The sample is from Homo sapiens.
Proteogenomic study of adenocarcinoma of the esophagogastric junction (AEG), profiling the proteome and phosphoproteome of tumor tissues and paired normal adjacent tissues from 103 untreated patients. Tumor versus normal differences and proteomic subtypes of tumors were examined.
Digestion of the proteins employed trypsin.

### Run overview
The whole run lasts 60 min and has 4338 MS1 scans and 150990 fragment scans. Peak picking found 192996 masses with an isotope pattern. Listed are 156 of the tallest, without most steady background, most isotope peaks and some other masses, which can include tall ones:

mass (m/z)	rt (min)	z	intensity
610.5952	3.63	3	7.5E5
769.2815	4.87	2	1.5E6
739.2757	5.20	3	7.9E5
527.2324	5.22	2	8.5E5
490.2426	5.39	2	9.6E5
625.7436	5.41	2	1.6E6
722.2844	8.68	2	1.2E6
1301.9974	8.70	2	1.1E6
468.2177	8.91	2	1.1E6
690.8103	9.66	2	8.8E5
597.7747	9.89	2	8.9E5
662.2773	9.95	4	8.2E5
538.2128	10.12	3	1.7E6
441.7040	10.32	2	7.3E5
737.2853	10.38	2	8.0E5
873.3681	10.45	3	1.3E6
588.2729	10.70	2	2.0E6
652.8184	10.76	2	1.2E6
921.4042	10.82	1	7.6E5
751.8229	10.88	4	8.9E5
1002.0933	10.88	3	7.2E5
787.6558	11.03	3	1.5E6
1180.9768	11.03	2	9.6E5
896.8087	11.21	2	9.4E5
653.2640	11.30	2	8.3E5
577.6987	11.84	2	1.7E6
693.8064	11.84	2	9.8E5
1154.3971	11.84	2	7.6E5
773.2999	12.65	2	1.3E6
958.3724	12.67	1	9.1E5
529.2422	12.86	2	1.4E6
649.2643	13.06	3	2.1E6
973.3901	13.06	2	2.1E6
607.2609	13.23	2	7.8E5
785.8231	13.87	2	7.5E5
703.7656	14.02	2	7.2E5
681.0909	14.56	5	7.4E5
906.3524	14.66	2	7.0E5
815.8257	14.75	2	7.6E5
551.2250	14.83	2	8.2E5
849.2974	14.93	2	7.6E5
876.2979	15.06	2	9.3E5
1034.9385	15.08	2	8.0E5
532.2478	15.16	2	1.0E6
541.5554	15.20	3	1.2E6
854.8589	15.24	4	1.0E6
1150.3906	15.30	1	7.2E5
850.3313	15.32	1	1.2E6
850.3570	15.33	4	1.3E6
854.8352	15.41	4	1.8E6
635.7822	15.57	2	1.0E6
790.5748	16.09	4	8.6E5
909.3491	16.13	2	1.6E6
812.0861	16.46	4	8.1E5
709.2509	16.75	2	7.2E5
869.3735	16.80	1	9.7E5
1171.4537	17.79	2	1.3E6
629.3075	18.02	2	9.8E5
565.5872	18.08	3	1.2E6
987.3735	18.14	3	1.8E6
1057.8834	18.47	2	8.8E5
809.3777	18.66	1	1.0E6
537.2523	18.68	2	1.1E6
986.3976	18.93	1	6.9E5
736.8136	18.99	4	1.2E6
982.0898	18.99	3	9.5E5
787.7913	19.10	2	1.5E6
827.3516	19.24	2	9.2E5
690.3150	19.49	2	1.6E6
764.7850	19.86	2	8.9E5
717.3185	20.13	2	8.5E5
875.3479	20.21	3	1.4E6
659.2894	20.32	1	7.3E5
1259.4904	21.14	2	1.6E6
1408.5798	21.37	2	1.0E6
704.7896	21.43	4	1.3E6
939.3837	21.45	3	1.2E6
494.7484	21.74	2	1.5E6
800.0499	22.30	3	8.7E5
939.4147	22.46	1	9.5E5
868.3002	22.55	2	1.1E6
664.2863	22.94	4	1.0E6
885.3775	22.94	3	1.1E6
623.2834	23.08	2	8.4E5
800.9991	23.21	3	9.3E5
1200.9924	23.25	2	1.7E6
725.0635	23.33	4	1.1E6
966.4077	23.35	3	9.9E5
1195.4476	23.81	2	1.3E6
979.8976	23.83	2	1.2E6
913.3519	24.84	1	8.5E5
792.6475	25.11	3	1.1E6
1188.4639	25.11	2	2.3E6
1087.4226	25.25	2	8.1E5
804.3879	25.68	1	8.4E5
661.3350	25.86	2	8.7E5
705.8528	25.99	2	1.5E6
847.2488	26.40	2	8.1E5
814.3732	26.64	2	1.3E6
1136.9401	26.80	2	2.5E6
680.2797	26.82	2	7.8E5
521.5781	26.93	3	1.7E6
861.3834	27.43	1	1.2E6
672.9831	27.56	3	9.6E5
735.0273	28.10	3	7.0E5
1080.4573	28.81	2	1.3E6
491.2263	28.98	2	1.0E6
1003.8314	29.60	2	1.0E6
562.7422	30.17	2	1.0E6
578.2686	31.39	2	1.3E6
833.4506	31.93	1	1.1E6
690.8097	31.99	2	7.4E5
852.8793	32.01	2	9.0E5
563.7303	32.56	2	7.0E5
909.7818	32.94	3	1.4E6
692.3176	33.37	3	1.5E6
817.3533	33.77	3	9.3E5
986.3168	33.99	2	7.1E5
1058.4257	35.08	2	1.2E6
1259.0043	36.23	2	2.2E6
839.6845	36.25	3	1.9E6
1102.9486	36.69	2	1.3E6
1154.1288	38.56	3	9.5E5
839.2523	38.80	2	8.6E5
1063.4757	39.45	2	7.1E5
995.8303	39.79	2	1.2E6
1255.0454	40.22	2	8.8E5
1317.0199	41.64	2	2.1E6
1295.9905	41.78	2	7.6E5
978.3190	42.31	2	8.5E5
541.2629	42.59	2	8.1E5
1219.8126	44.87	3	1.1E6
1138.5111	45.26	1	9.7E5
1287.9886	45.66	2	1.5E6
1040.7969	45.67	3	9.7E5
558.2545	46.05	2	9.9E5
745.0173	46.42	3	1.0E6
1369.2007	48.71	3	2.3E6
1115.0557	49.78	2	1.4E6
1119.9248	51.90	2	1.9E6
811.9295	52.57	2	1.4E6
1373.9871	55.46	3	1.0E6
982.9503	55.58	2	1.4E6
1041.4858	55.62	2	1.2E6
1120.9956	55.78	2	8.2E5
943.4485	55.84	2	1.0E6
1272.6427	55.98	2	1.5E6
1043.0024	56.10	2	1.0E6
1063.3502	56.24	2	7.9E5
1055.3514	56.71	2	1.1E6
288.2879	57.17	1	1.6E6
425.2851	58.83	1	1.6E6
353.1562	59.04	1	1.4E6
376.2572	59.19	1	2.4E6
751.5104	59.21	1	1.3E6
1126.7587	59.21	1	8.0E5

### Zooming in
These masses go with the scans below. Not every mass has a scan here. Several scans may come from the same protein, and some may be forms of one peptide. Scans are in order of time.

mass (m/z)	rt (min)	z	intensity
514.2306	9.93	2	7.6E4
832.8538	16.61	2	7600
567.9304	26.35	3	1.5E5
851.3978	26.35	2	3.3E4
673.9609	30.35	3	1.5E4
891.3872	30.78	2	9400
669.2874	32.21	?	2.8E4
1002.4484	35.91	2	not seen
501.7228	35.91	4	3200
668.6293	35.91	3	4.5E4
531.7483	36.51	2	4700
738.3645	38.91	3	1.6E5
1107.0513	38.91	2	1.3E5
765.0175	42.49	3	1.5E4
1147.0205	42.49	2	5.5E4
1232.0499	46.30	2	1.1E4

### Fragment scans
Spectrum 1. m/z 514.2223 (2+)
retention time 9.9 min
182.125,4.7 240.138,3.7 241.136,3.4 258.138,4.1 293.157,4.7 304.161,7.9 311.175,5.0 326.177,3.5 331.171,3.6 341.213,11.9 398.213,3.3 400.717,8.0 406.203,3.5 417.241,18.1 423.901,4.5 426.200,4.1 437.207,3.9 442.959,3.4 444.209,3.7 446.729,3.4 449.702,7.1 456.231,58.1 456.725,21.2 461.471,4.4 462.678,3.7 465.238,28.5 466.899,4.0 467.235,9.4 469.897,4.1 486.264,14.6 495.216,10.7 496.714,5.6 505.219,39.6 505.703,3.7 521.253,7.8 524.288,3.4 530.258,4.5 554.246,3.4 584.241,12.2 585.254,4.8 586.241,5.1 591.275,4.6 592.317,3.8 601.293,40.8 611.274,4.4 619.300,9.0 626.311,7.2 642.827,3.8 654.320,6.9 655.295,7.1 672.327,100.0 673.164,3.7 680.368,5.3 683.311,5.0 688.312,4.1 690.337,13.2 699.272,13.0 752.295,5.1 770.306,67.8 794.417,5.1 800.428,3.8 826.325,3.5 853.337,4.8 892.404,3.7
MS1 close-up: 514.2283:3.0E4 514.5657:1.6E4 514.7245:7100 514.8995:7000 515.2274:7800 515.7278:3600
Candidate: EKADS(+79.97)IER
ID confidence: very strong, 99%
Assigned peaks:
* 240.138 = b2-H2O
* 304.161 = y2
* 311.175 = b3-H2O
* 400.717 = y7-H3PO4++
* 417.241 = y3
* 426.200 = b4-H2O
* 444.209 = b4
* 449.702 = y7++
* 465.238 = p-H3PO4++
* 486.264 = y4-H3PO4
* 505.219 = p-H2O++
* 505.703 = p-NH3++
* 584.241 = y4
* 601.293 = y5-H3PO4
* 626.311 = b6-H3PO4
* 672.327 = y6-H3PO4
* 699.272 = y5
* 752.295 = y6-H2O
* 770.306 = y6
* 800.428 = y7-H3PO4
* 853.337 = b7

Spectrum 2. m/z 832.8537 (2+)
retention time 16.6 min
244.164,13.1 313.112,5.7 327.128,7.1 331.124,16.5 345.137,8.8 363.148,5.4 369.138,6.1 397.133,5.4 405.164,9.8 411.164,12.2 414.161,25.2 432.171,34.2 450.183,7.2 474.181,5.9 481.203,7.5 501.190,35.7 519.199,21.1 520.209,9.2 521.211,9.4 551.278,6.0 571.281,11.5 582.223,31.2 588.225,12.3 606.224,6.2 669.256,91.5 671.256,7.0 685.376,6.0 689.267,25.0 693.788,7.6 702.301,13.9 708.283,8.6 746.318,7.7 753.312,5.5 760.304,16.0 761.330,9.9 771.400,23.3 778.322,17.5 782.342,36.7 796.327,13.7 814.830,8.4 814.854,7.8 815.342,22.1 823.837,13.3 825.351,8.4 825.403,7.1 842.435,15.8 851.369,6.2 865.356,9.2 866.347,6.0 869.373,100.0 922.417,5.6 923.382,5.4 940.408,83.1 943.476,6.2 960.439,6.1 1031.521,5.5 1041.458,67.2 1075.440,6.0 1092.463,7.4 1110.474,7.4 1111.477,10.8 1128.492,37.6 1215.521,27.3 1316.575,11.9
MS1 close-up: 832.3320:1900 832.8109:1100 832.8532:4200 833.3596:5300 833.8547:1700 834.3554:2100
Candidate: SSSSTSSTASLSGNS(+79.97)PK
ID confidence: very strong, 99%
Assigned peaks:
* 244.164 = y2
* 331.124 = b4-H2O
* 363.148 = internal SSST
* 411.164 = y3
* 432.171 = b5-H2O
* 450.183 = b5
* 519.199 = b6-H2O
* 571.281 = y6-H3PO4
* 582.223 = y5
* 669.256 = y6
* 693.788 = y14-NH3++
* 702.301 = y14++
* 771.400 = y8-H3PO4
* 778.322 = b9-H2O
* 782.342 = y7
* 796.327 = b9
* 823.837 = p-H2O++
* 842.435 = y9-H3PO4
* 851.369 = y8-H2O
* 865.356 = b10-H2O
* 869.373 = y8
* 922.417 = y9-H2O
* 923.382 = y9-NH3
* 940.408 = y9
* 943.476 = y10-H3PO4
* 1041.458 = y10
* 1110.474 = y11-H2O
* 1111.477 = y11-NH3
* 1128.492 = y11
* 1215.521 = y12
* 1316.575 = y13

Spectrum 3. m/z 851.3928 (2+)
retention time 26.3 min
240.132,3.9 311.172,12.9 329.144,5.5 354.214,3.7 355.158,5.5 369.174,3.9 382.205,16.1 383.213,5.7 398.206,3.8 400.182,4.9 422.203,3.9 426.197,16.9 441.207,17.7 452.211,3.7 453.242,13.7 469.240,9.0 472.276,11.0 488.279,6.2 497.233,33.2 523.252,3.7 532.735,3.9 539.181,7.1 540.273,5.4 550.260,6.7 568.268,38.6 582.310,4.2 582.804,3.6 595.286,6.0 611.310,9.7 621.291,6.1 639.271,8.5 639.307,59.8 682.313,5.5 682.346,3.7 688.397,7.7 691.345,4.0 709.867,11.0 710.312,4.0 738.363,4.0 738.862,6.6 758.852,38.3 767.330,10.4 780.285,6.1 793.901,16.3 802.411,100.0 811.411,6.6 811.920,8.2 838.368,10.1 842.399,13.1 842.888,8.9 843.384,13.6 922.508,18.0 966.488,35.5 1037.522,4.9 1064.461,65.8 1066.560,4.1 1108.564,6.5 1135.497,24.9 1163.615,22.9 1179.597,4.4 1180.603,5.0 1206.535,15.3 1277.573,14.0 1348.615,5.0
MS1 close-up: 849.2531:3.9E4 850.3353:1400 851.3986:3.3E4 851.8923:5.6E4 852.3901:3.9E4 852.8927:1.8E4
Candidate: KNS(+79.97)EPGSPHSLEALR
ID confidence: very strong, 99%
Assigned peaks:
* 441.207 = b4-H3PO4
* 453.242 = y8-NH3++
* 488.279 = y4
* 539.181 = b4
* 582.310 = y11++
* 595.286 = b6-H3PO4
* 682.313 = b7-H3PO4
* 688.397 = y6
* 738.363 = y14-H3PO4++
* 738.862 = y14-H3PO4++ 13C
* 780.285 = b7
* 802.411 = p-H3PO4++
* 842.399 = p-H2O++
* 842.888 = p-NH3++
* 843.384 = p-NH3++ 13C
* 922.508 = y8
* 1066.560 = y10
* 1163.615 = y11

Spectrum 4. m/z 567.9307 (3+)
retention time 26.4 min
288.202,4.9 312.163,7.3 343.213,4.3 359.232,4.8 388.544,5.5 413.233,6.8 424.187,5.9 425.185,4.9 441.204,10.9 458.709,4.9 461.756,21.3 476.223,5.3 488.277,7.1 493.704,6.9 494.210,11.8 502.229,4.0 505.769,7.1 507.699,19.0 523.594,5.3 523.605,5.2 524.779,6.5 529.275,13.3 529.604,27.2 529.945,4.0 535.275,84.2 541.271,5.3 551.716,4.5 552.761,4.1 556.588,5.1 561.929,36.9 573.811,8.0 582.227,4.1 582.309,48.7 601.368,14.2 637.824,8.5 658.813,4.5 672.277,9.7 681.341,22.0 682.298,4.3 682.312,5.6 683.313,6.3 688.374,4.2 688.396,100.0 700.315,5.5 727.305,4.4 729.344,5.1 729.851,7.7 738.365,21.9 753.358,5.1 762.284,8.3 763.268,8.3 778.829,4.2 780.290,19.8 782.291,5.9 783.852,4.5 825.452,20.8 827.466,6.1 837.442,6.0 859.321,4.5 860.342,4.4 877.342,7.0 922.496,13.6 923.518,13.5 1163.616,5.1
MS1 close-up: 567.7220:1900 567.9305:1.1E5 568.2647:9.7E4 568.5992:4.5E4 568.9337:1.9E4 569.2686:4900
Same neutral mass as scan 3, at another charge and at about the same time. Shared peaks include scan 3's b7, y4, y6, y8, y11 and y11++.
Candidate: KNS(+79.97)EPGSPHSLEALR
ID confidence: very strong, 98%
Assigned peaks:
* 288.202 = y2
* 312.163 = b3-H3PO4
* 413.233 = y7++
* 441.204 = b4-H3PO4
* 458.709 = b9-H3PO4++
* 461.756 = y8++
* 476.223 = internal PGSPH
* 488.277 = y4
* 502.229 = b10-H3PO4++
* 507.699 = b9++
* 524.779 = y10-H2O++
* 535.275 = p-H3PO4+++
* 561.929 = p-H2O+++
* 582.309 = y11++
* 601.368 = y5
* 637.824 = y12-H2O++
* 658.813 = b13-H3PO4++
* 672.277 = b12++
* 681.341 = y13-H3PO4++
* 682.312 = b7-H3PO4
* 688.396 = y6
* 738.365 = y14-H3PO4++
* 762.284 = b7-H2O
* 763.268 = b7-NH3
* 778.829 = y14-NH3++
* 780.290 = b7
* 825.452 = y7
* 859.321 = b8-H2O
* 877.342 = b8
* 922.496 = y8
* 1163.616 = y11

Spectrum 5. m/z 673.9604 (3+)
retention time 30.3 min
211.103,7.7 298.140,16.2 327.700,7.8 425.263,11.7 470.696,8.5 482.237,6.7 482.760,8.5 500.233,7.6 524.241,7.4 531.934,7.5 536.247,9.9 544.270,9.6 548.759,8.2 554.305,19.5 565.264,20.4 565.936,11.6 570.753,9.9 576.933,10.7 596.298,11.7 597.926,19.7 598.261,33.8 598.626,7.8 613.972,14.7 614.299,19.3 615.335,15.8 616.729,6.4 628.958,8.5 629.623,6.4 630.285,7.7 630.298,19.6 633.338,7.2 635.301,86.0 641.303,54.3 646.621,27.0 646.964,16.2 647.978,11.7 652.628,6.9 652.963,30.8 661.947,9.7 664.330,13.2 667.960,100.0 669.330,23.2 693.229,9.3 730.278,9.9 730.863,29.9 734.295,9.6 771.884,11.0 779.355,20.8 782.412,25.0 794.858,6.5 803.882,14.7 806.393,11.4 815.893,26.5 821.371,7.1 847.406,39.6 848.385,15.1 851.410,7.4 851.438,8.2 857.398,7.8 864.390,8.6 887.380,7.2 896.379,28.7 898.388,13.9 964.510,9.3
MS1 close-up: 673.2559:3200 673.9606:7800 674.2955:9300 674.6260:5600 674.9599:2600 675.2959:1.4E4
Candidate: EVSM(+15.99)DDHKLS(+79.97)LDELHR
ID confidence: very strong, 99%
Assigned peaks:
* 298.140 = b3-H2O
* 425.263 = y3
* 470.696 = b8-H2O++
* 482.760 = y8-H3PO4++
* 536.247 = b9++
* 554.305 = y4
* 570.753 = b10-H3PO4++
* 597.926 = y14+++
* 598.261 = y14+++ 13C
* 615.335 = y10-H3PO4++
* 641.303 = p-H3PO4+++
* 652.628 = p-CH4SO+++
* 664.330 = y10++
* 667.960 = p-H2O+++
* 669.330 = y5
* 693.229 = b6
* 779.355 = y12++
* 782.412 = y6
* 803.882 = y13-H3PO4++
* 847.406 = y14-H3PO4++
* 851.438 = y7-H3PO4
* 864.390 = y14-CH4SO++
* 887.380 = y14-H2O++
* 896.379 = y14++
* 964.510 = y8-H3PO4

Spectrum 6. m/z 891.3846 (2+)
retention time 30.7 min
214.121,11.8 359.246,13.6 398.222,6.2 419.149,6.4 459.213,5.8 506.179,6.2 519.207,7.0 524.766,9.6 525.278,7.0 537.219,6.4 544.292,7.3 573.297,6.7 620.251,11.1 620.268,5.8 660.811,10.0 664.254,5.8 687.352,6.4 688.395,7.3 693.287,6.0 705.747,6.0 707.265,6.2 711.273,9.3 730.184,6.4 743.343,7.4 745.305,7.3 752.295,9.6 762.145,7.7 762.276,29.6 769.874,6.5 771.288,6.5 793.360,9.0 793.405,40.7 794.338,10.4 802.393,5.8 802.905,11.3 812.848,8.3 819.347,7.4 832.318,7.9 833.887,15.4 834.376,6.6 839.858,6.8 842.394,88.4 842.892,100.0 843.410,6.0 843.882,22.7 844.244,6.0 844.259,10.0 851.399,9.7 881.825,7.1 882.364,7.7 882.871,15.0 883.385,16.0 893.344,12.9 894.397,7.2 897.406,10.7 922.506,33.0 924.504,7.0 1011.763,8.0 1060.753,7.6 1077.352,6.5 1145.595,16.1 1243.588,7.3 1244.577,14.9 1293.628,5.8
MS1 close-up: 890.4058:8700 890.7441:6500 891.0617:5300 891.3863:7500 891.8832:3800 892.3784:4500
Relative to scan 3, this peptide measures about 79.98 Da heavier. Shared peaks include that scan's y6 and y8. Shifted by that mass: that scan's y11 to 1243.588.
Candidate: KNS(+79.97)EPGS(+79.97)PHSLEALR
ID confidence: strong, 90%
Assigned peaks:
* 359.246 = y3
* 573.297 = y11-H3PO4++
* 688.395 = y6
* 762.276 = b7-H3PO4
* 842.394 = p-H3PO4++
* 842.892 = p-H3PO4++ 13C
* 882.364 = p-H2O++
* 882.871 = p-NH3++
* 922.506 = y8
* 1077.352 = b9-NH3
* 1145.595 = y11-H3PO4
* 1243.588 = y11

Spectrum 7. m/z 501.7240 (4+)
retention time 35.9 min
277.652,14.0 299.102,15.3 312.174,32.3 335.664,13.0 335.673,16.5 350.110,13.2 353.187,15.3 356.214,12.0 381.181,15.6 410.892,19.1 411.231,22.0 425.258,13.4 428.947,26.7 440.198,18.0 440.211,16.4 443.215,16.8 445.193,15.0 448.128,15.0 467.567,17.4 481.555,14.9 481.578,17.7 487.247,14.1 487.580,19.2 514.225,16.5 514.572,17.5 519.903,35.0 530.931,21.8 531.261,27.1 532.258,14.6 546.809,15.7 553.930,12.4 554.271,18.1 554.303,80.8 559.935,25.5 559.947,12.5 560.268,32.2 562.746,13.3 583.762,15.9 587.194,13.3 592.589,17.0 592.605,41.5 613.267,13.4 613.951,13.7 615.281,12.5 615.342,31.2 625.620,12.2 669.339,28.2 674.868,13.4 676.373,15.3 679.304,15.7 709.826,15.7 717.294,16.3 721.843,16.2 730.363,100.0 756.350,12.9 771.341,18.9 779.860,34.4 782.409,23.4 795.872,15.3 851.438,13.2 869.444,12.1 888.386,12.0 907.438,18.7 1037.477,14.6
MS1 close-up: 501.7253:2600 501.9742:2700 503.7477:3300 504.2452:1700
Compared with scan 5, the neutral mass is about 15.99 Da lighter. Recurring here: that scan's y3, y4, y5 and y6. Moved by the same mass, divided by the ion's charge: that scan's y14++ to 888.386, y14+++ to 592.605.
Candidate: EVSMDDHKLS(+79.97)LDELHR
ID confidence: very strong, 98%
Assigned peaks:
* 277.652 = y4++
* 312.174 = y2
* 425.258 = y3
* 443.215 = y10+++
* 481.555 = y11+++
* 519.903 = y12+++
* 546.809 = y9-H3PO4++
* 554.303 = y4
* 562.746 = b10-H3PO4++
* 592.605 = y14+++
* 615.342 = y10-H3PO4++
* 625.620 = y15+++
* 669.339 = y5
* 717.294 = b12-NH3++
* 721.843 = y11++
* 730.363 = y12-H3PO4++
* 782.409 = y6
* 795.872 = y13-H3PO4++
* 851.438 = y7-H3PO4
* 888.386 = y14++
* 1037.477 = b9-H2O

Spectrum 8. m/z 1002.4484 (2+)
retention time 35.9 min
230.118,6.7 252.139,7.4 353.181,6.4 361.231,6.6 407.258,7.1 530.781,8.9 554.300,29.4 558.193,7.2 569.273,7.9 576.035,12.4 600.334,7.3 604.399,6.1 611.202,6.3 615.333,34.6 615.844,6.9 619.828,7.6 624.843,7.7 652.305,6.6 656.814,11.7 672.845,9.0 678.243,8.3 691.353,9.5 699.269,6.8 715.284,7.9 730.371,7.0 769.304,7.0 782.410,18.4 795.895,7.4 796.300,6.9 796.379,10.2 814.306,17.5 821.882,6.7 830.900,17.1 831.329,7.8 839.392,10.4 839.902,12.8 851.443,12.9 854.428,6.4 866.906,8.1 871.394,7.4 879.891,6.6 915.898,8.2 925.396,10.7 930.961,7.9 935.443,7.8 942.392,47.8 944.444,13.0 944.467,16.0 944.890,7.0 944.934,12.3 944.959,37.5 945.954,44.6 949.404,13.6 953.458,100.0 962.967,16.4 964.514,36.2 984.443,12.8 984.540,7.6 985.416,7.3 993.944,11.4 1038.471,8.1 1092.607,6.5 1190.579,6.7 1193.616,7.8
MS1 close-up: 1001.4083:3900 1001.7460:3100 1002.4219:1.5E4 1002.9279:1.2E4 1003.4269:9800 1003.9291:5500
Candidate: EVSMDDHKLS(+79.97)LDELHR
ID confidence: very strong, 99%
Assigned peaks:
* 554.300 = y4
* 615.333 = y10-H3PO4++
* 652.305 = y5-NH3
* 672.845 = y11-H3PO4++
* 730.371 = y12-H3PO4++
* 782.410 = y6
* 814.306 = b7
* 839.392 = y14-H3PO4++
* 851.443 = y7-H3PO4
* 942.392 = b8
* 949.404 = y7
* 953.458 = p-H3PO4++
* 964.514 = y8-H3PO4
* 1092.607 = y9-H3PO4
* 1190.579 = y9

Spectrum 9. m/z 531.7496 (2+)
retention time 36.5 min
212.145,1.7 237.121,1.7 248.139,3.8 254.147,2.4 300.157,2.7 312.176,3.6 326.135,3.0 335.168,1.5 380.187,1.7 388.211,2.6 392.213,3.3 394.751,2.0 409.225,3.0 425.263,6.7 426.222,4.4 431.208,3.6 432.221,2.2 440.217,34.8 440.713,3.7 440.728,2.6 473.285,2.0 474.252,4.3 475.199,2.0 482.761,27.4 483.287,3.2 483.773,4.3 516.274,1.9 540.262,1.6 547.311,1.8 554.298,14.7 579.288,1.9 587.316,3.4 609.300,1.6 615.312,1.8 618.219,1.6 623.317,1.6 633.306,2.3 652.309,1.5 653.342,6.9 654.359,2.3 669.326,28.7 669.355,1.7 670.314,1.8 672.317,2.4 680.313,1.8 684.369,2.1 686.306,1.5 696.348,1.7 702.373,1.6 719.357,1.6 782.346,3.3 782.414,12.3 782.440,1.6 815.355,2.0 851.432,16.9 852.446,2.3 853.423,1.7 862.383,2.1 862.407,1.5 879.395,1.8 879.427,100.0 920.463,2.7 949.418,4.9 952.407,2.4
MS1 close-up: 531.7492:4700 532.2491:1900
Compared with scan 7, this peptide measures about 941.38 Da lighter. Shared peaks include scan 7's y2, y3, y4, y5 and y6.
Candidate: LS(+79.97)LDELHR
ID confidence: very strong, 99%
Assigned peaks:
* 312.176 = y2
* 335.168 = y5++
* 425.263 = y3
* 426.222 = y7-H3PO4++
* 482.761 = p-H3PO4++
* 540.262 = b5-H3PO4
* 554.298 = y4
* 652.309 = y5-NH3
* 653.342 = b6-H3PO4
* 669.326 = y5
* 782.414 = y6
* 851.432 = y7-H3PO4
* 949.418 = y7

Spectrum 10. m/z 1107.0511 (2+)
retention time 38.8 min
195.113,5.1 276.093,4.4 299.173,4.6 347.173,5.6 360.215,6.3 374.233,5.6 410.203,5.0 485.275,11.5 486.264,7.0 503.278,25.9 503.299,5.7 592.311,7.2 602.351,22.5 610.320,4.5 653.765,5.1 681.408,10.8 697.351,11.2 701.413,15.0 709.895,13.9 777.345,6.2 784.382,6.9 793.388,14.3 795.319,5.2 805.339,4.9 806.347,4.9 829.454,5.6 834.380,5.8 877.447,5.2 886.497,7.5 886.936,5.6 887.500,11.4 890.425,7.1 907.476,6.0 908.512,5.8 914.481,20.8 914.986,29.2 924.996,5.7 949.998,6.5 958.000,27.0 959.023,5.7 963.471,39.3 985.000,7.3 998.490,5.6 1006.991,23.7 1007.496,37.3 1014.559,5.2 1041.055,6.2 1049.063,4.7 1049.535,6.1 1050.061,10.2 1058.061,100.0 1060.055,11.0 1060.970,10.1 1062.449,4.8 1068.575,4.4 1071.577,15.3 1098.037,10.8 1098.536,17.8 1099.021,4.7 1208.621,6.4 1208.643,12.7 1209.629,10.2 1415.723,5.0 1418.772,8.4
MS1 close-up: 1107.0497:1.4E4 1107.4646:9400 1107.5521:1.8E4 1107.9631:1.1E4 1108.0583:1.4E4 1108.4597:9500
Candidate: TVSPGSVS(+79.97)PIHGQGQVVENLK
ID confidence: very strong, 98%
Assigned peaks:
* 374.233 = y3
* 485.275 = y4-H2O
* 486.264 = y4-NH3
* 503.278 = y4
* 602.351 = y5
* 610.320 = b7-H2O
* 697.351 = b8-H3PO4
* 701.413 = y6
* 709.895 = y13++
* 784.382 = y14-H2O++
* 793.388 = y14++
* 795.319 = b8
* 877.447 = y16-H2O++
* 886.497 = y8
* 907.476 = b10-H3PO4
* 914.481 = y18-H3PO4++
* 914.986 = y18-H3PO4++ 13C
* 958.000 = y19-H3PO4++
* 963.471 = y18++
* 985.000 = b20-H3PO4++
* 998.490 = y19-NH3++
* 1006.991 = y19++
* 1007.496 = y19++ 13C
* 1014.559 = y9
* 1058.061 = p-H3PO4++
* 1071.577 = y10
* 1098.037 = p-H2O++
* 1098.536 = p-NH3++
* 1208.643 = y11
* 1418.772 = y13

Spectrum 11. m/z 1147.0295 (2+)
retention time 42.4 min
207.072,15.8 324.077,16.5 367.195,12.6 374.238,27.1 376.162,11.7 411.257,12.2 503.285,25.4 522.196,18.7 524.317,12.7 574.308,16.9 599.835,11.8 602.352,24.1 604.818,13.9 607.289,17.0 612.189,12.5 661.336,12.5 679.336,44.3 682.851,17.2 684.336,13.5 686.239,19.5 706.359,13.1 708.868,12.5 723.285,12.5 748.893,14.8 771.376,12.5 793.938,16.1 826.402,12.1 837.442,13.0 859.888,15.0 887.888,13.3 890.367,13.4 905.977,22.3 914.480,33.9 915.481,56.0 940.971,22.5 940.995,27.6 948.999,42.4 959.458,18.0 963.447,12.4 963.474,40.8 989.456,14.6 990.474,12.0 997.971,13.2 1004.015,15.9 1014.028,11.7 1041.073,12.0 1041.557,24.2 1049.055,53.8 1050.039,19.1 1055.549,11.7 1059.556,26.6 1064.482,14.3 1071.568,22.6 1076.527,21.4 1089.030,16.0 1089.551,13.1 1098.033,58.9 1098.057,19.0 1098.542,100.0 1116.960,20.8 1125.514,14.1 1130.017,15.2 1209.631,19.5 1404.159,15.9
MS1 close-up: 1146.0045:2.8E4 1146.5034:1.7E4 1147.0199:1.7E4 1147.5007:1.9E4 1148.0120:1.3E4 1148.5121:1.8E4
Candidate: T(+79.97)VSPGSVS(+79.97)PIHGQGQVVENLK
ID confidence: weak, 40%
Alternatives: TVS(+79.97)PGSVS(+79.97)PIHGQGQVVENLK - very weak, 35%; T(+79.97)VSPGS(+79.97)VSPIHGQGQVVENLK - very weak, 5%
Assigned peaks (top candidate):
* 367.195 = b4-H3PO4
* 374.238 = y3
* 503.285 = y4
* 522.196 = b5
* 602.352 = y5
* 604.818 = y11++
* 793.938 = y15-H3PO4++
* 837.442 = y16-H3PO4++
* 914.480 = y18-H3PO4++
* 963.474 = y18++
* 997.971 = y19-H2O++
* 1071.568 = y10
* 1098.057 = p-H3PO4++

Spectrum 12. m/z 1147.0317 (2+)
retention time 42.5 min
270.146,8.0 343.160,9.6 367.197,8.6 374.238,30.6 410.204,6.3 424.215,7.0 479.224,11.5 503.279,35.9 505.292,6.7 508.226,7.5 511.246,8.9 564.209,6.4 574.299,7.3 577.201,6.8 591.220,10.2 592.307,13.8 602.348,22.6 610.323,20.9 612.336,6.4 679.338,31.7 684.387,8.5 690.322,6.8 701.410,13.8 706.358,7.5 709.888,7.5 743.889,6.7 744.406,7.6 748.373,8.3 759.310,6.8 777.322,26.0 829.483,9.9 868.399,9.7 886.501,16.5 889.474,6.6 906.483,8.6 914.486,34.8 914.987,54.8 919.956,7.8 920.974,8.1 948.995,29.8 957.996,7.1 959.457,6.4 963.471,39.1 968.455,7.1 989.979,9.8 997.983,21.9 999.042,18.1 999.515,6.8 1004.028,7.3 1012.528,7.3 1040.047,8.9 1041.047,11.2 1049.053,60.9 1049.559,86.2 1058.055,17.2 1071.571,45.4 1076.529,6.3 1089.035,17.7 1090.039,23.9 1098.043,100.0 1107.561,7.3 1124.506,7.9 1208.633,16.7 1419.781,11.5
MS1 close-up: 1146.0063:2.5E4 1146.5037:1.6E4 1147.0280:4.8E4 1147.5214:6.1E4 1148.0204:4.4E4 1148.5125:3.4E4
Relative to scan 10, this peptide measures about 79.96 Da heavier. Shared peaks include scan 10's y4, y5, y6, y8, y10, y11, y13++ and y18++.
Candidate: TVS(+79.97)PGSVS(+79.97)PIHGQGQVVENLK
ID confidence: strong, 85%
Alternatives: T(+79.97)VSPGSVS(+79.97)PIHGQGQVVENLK - very weak, 10%
Assigned peaks (top candidate):
* 270.146 = b3-H3PO4
* 343.160 = internal VEN
* 367.197 = b4-H3PO4
* 374.238 = y3
* 424.215 = b5-H3PO4
* 503.279 = y4
* 511.246 = b6-H3PO4
* 591.220 = b6-H2O
* 602.348 = y5
* 684.387 = y6-NH3
* 701.410 = y6
* 709.888 = y13++
* 886.501 = y8
* 914.486 = y18-H3PO4++
* 914.987 = y18-H3PO4++ 13C
* 963.471 = y18++
* 968.455 = b19-H3PO4++
* 997.983 = y19-H3PO4++
* 1071.571 = y10
* 1098.043 = p-H3PO4++
* 1124.506 = b11-H3PO4
* 1208.633 = y11

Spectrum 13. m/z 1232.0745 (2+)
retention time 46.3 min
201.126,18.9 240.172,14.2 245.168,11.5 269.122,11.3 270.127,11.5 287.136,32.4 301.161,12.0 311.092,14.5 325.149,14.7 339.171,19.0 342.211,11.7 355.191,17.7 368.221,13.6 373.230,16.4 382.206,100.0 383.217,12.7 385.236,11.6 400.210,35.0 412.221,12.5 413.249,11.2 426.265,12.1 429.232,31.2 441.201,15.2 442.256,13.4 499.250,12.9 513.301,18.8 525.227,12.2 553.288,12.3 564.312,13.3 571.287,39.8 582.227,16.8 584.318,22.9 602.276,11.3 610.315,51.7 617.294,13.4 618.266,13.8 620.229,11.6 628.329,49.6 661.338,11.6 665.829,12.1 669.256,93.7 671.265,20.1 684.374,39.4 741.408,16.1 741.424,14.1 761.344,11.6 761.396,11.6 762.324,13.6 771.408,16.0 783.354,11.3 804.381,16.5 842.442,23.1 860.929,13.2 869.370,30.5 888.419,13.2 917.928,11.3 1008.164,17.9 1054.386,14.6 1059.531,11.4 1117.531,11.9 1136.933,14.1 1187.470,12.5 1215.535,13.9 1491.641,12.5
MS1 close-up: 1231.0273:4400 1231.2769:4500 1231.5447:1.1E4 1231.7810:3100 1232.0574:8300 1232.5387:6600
Candidate: AQSLIDLGSSSSTSSTASLSGNS(+79.97)PK at M+1
ID confidence: strong, 90%
Assigned peaks:
* 269.122 = b3-H2O
* 287.136 = b3
* 382.206 = b4-H2O
* 429.232 = internal SLID
* 513.301 = b5
* 571.287 = y6-H3PO4
* 582.227 = y5
* 610.315 = b6-H2O
* 628.329 = b6
* 669.256 = y6
* 684.374 = y7-H3PO4
* 741.408 = b7
* 771.408 = y8-H3PO4
* 842.442 = y9-H3PO4
* 869.370 = y8
* 1059.531 = b11
* 1117.531 = y12-H3PO4
* 1215.535 = y12

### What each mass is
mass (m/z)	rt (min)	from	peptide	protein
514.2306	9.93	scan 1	EKADS(+79.97)IER	SPTBN2
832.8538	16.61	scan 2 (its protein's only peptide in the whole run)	SSSSTSSTASLSGNS(+79.97)PK	ITSN2 (rests on one peptide)
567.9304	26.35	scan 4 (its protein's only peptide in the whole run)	KNS(+79.97)EPGSPHSLEALR	ACSL5 (rests on one peptide)
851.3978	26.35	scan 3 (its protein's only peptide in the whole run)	KNS(+79.97)EPGSPHSLEALR	ACSL5 (rests on one peptide)
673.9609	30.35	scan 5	EVSM(+15.99)DDHKLS(+79.97)LDELHR	ATP1A1
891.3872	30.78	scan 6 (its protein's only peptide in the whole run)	KNS(+79.97)EPGS(+79.97)PHSLEALR	ACSL5 (rests on one peptide)
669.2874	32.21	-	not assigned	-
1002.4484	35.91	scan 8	EVSMDDHKLS(+79.97)LDELHR	ATP1A1
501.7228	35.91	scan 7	EVSMDDHKLS(+79.97)LDELHR	ATP1A1
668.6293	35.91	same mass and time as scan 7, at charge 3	EVSMDDHKLS(+79.97)LDELHR	ATP1A1
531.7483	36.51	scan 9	LS(+79.97)LDELHR	ATP1A1
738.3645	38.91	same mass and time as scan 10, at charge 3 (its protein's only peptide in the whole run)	TVSPGSVS(+79.97)PIHGQGQVVENLK	ITSN2 (rests on one peptide)
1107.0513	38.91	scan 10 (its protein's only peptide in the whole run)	TVSPGSVS(+79.97)PIHGQGQVVENLK	ITSN2 (rests on one peptide)
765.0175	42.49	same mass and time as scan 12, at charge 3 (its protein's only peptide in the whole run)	TVS(+79.97)PGSVS(+79.97)PIHGQGQVVENLK (site uncertain)	ITSN2 (rests on one peptide)
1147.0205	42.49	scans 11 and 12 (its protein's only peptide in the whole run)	TVS(+79.97)PGSVS(+79.97)PIHGQGQVVENLK (site uncertain)	ITSN2 (rests on one peptide)
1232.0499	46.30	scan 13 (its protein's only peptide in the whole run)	AQSLIDLGSSSSTSSTASLSGNS(+79.97)PK at M+1	ITSN2 (rests on one peptide)

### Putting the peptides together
- Scans 2, 10, 11, 12 and 13: 3 peptides of Intersectin-2 (ITSN2, Q9NZM3). These scans cover residues 208-232 and 882-902 of its 1697 residues.
- Scans 5, 7, 8 and 9: 2 peptides of Sodium/potassium-transporting ATPase subunit alpha-1 (ATP1A1, P05023). These scans cover residues 38-53 of its 1023 residues.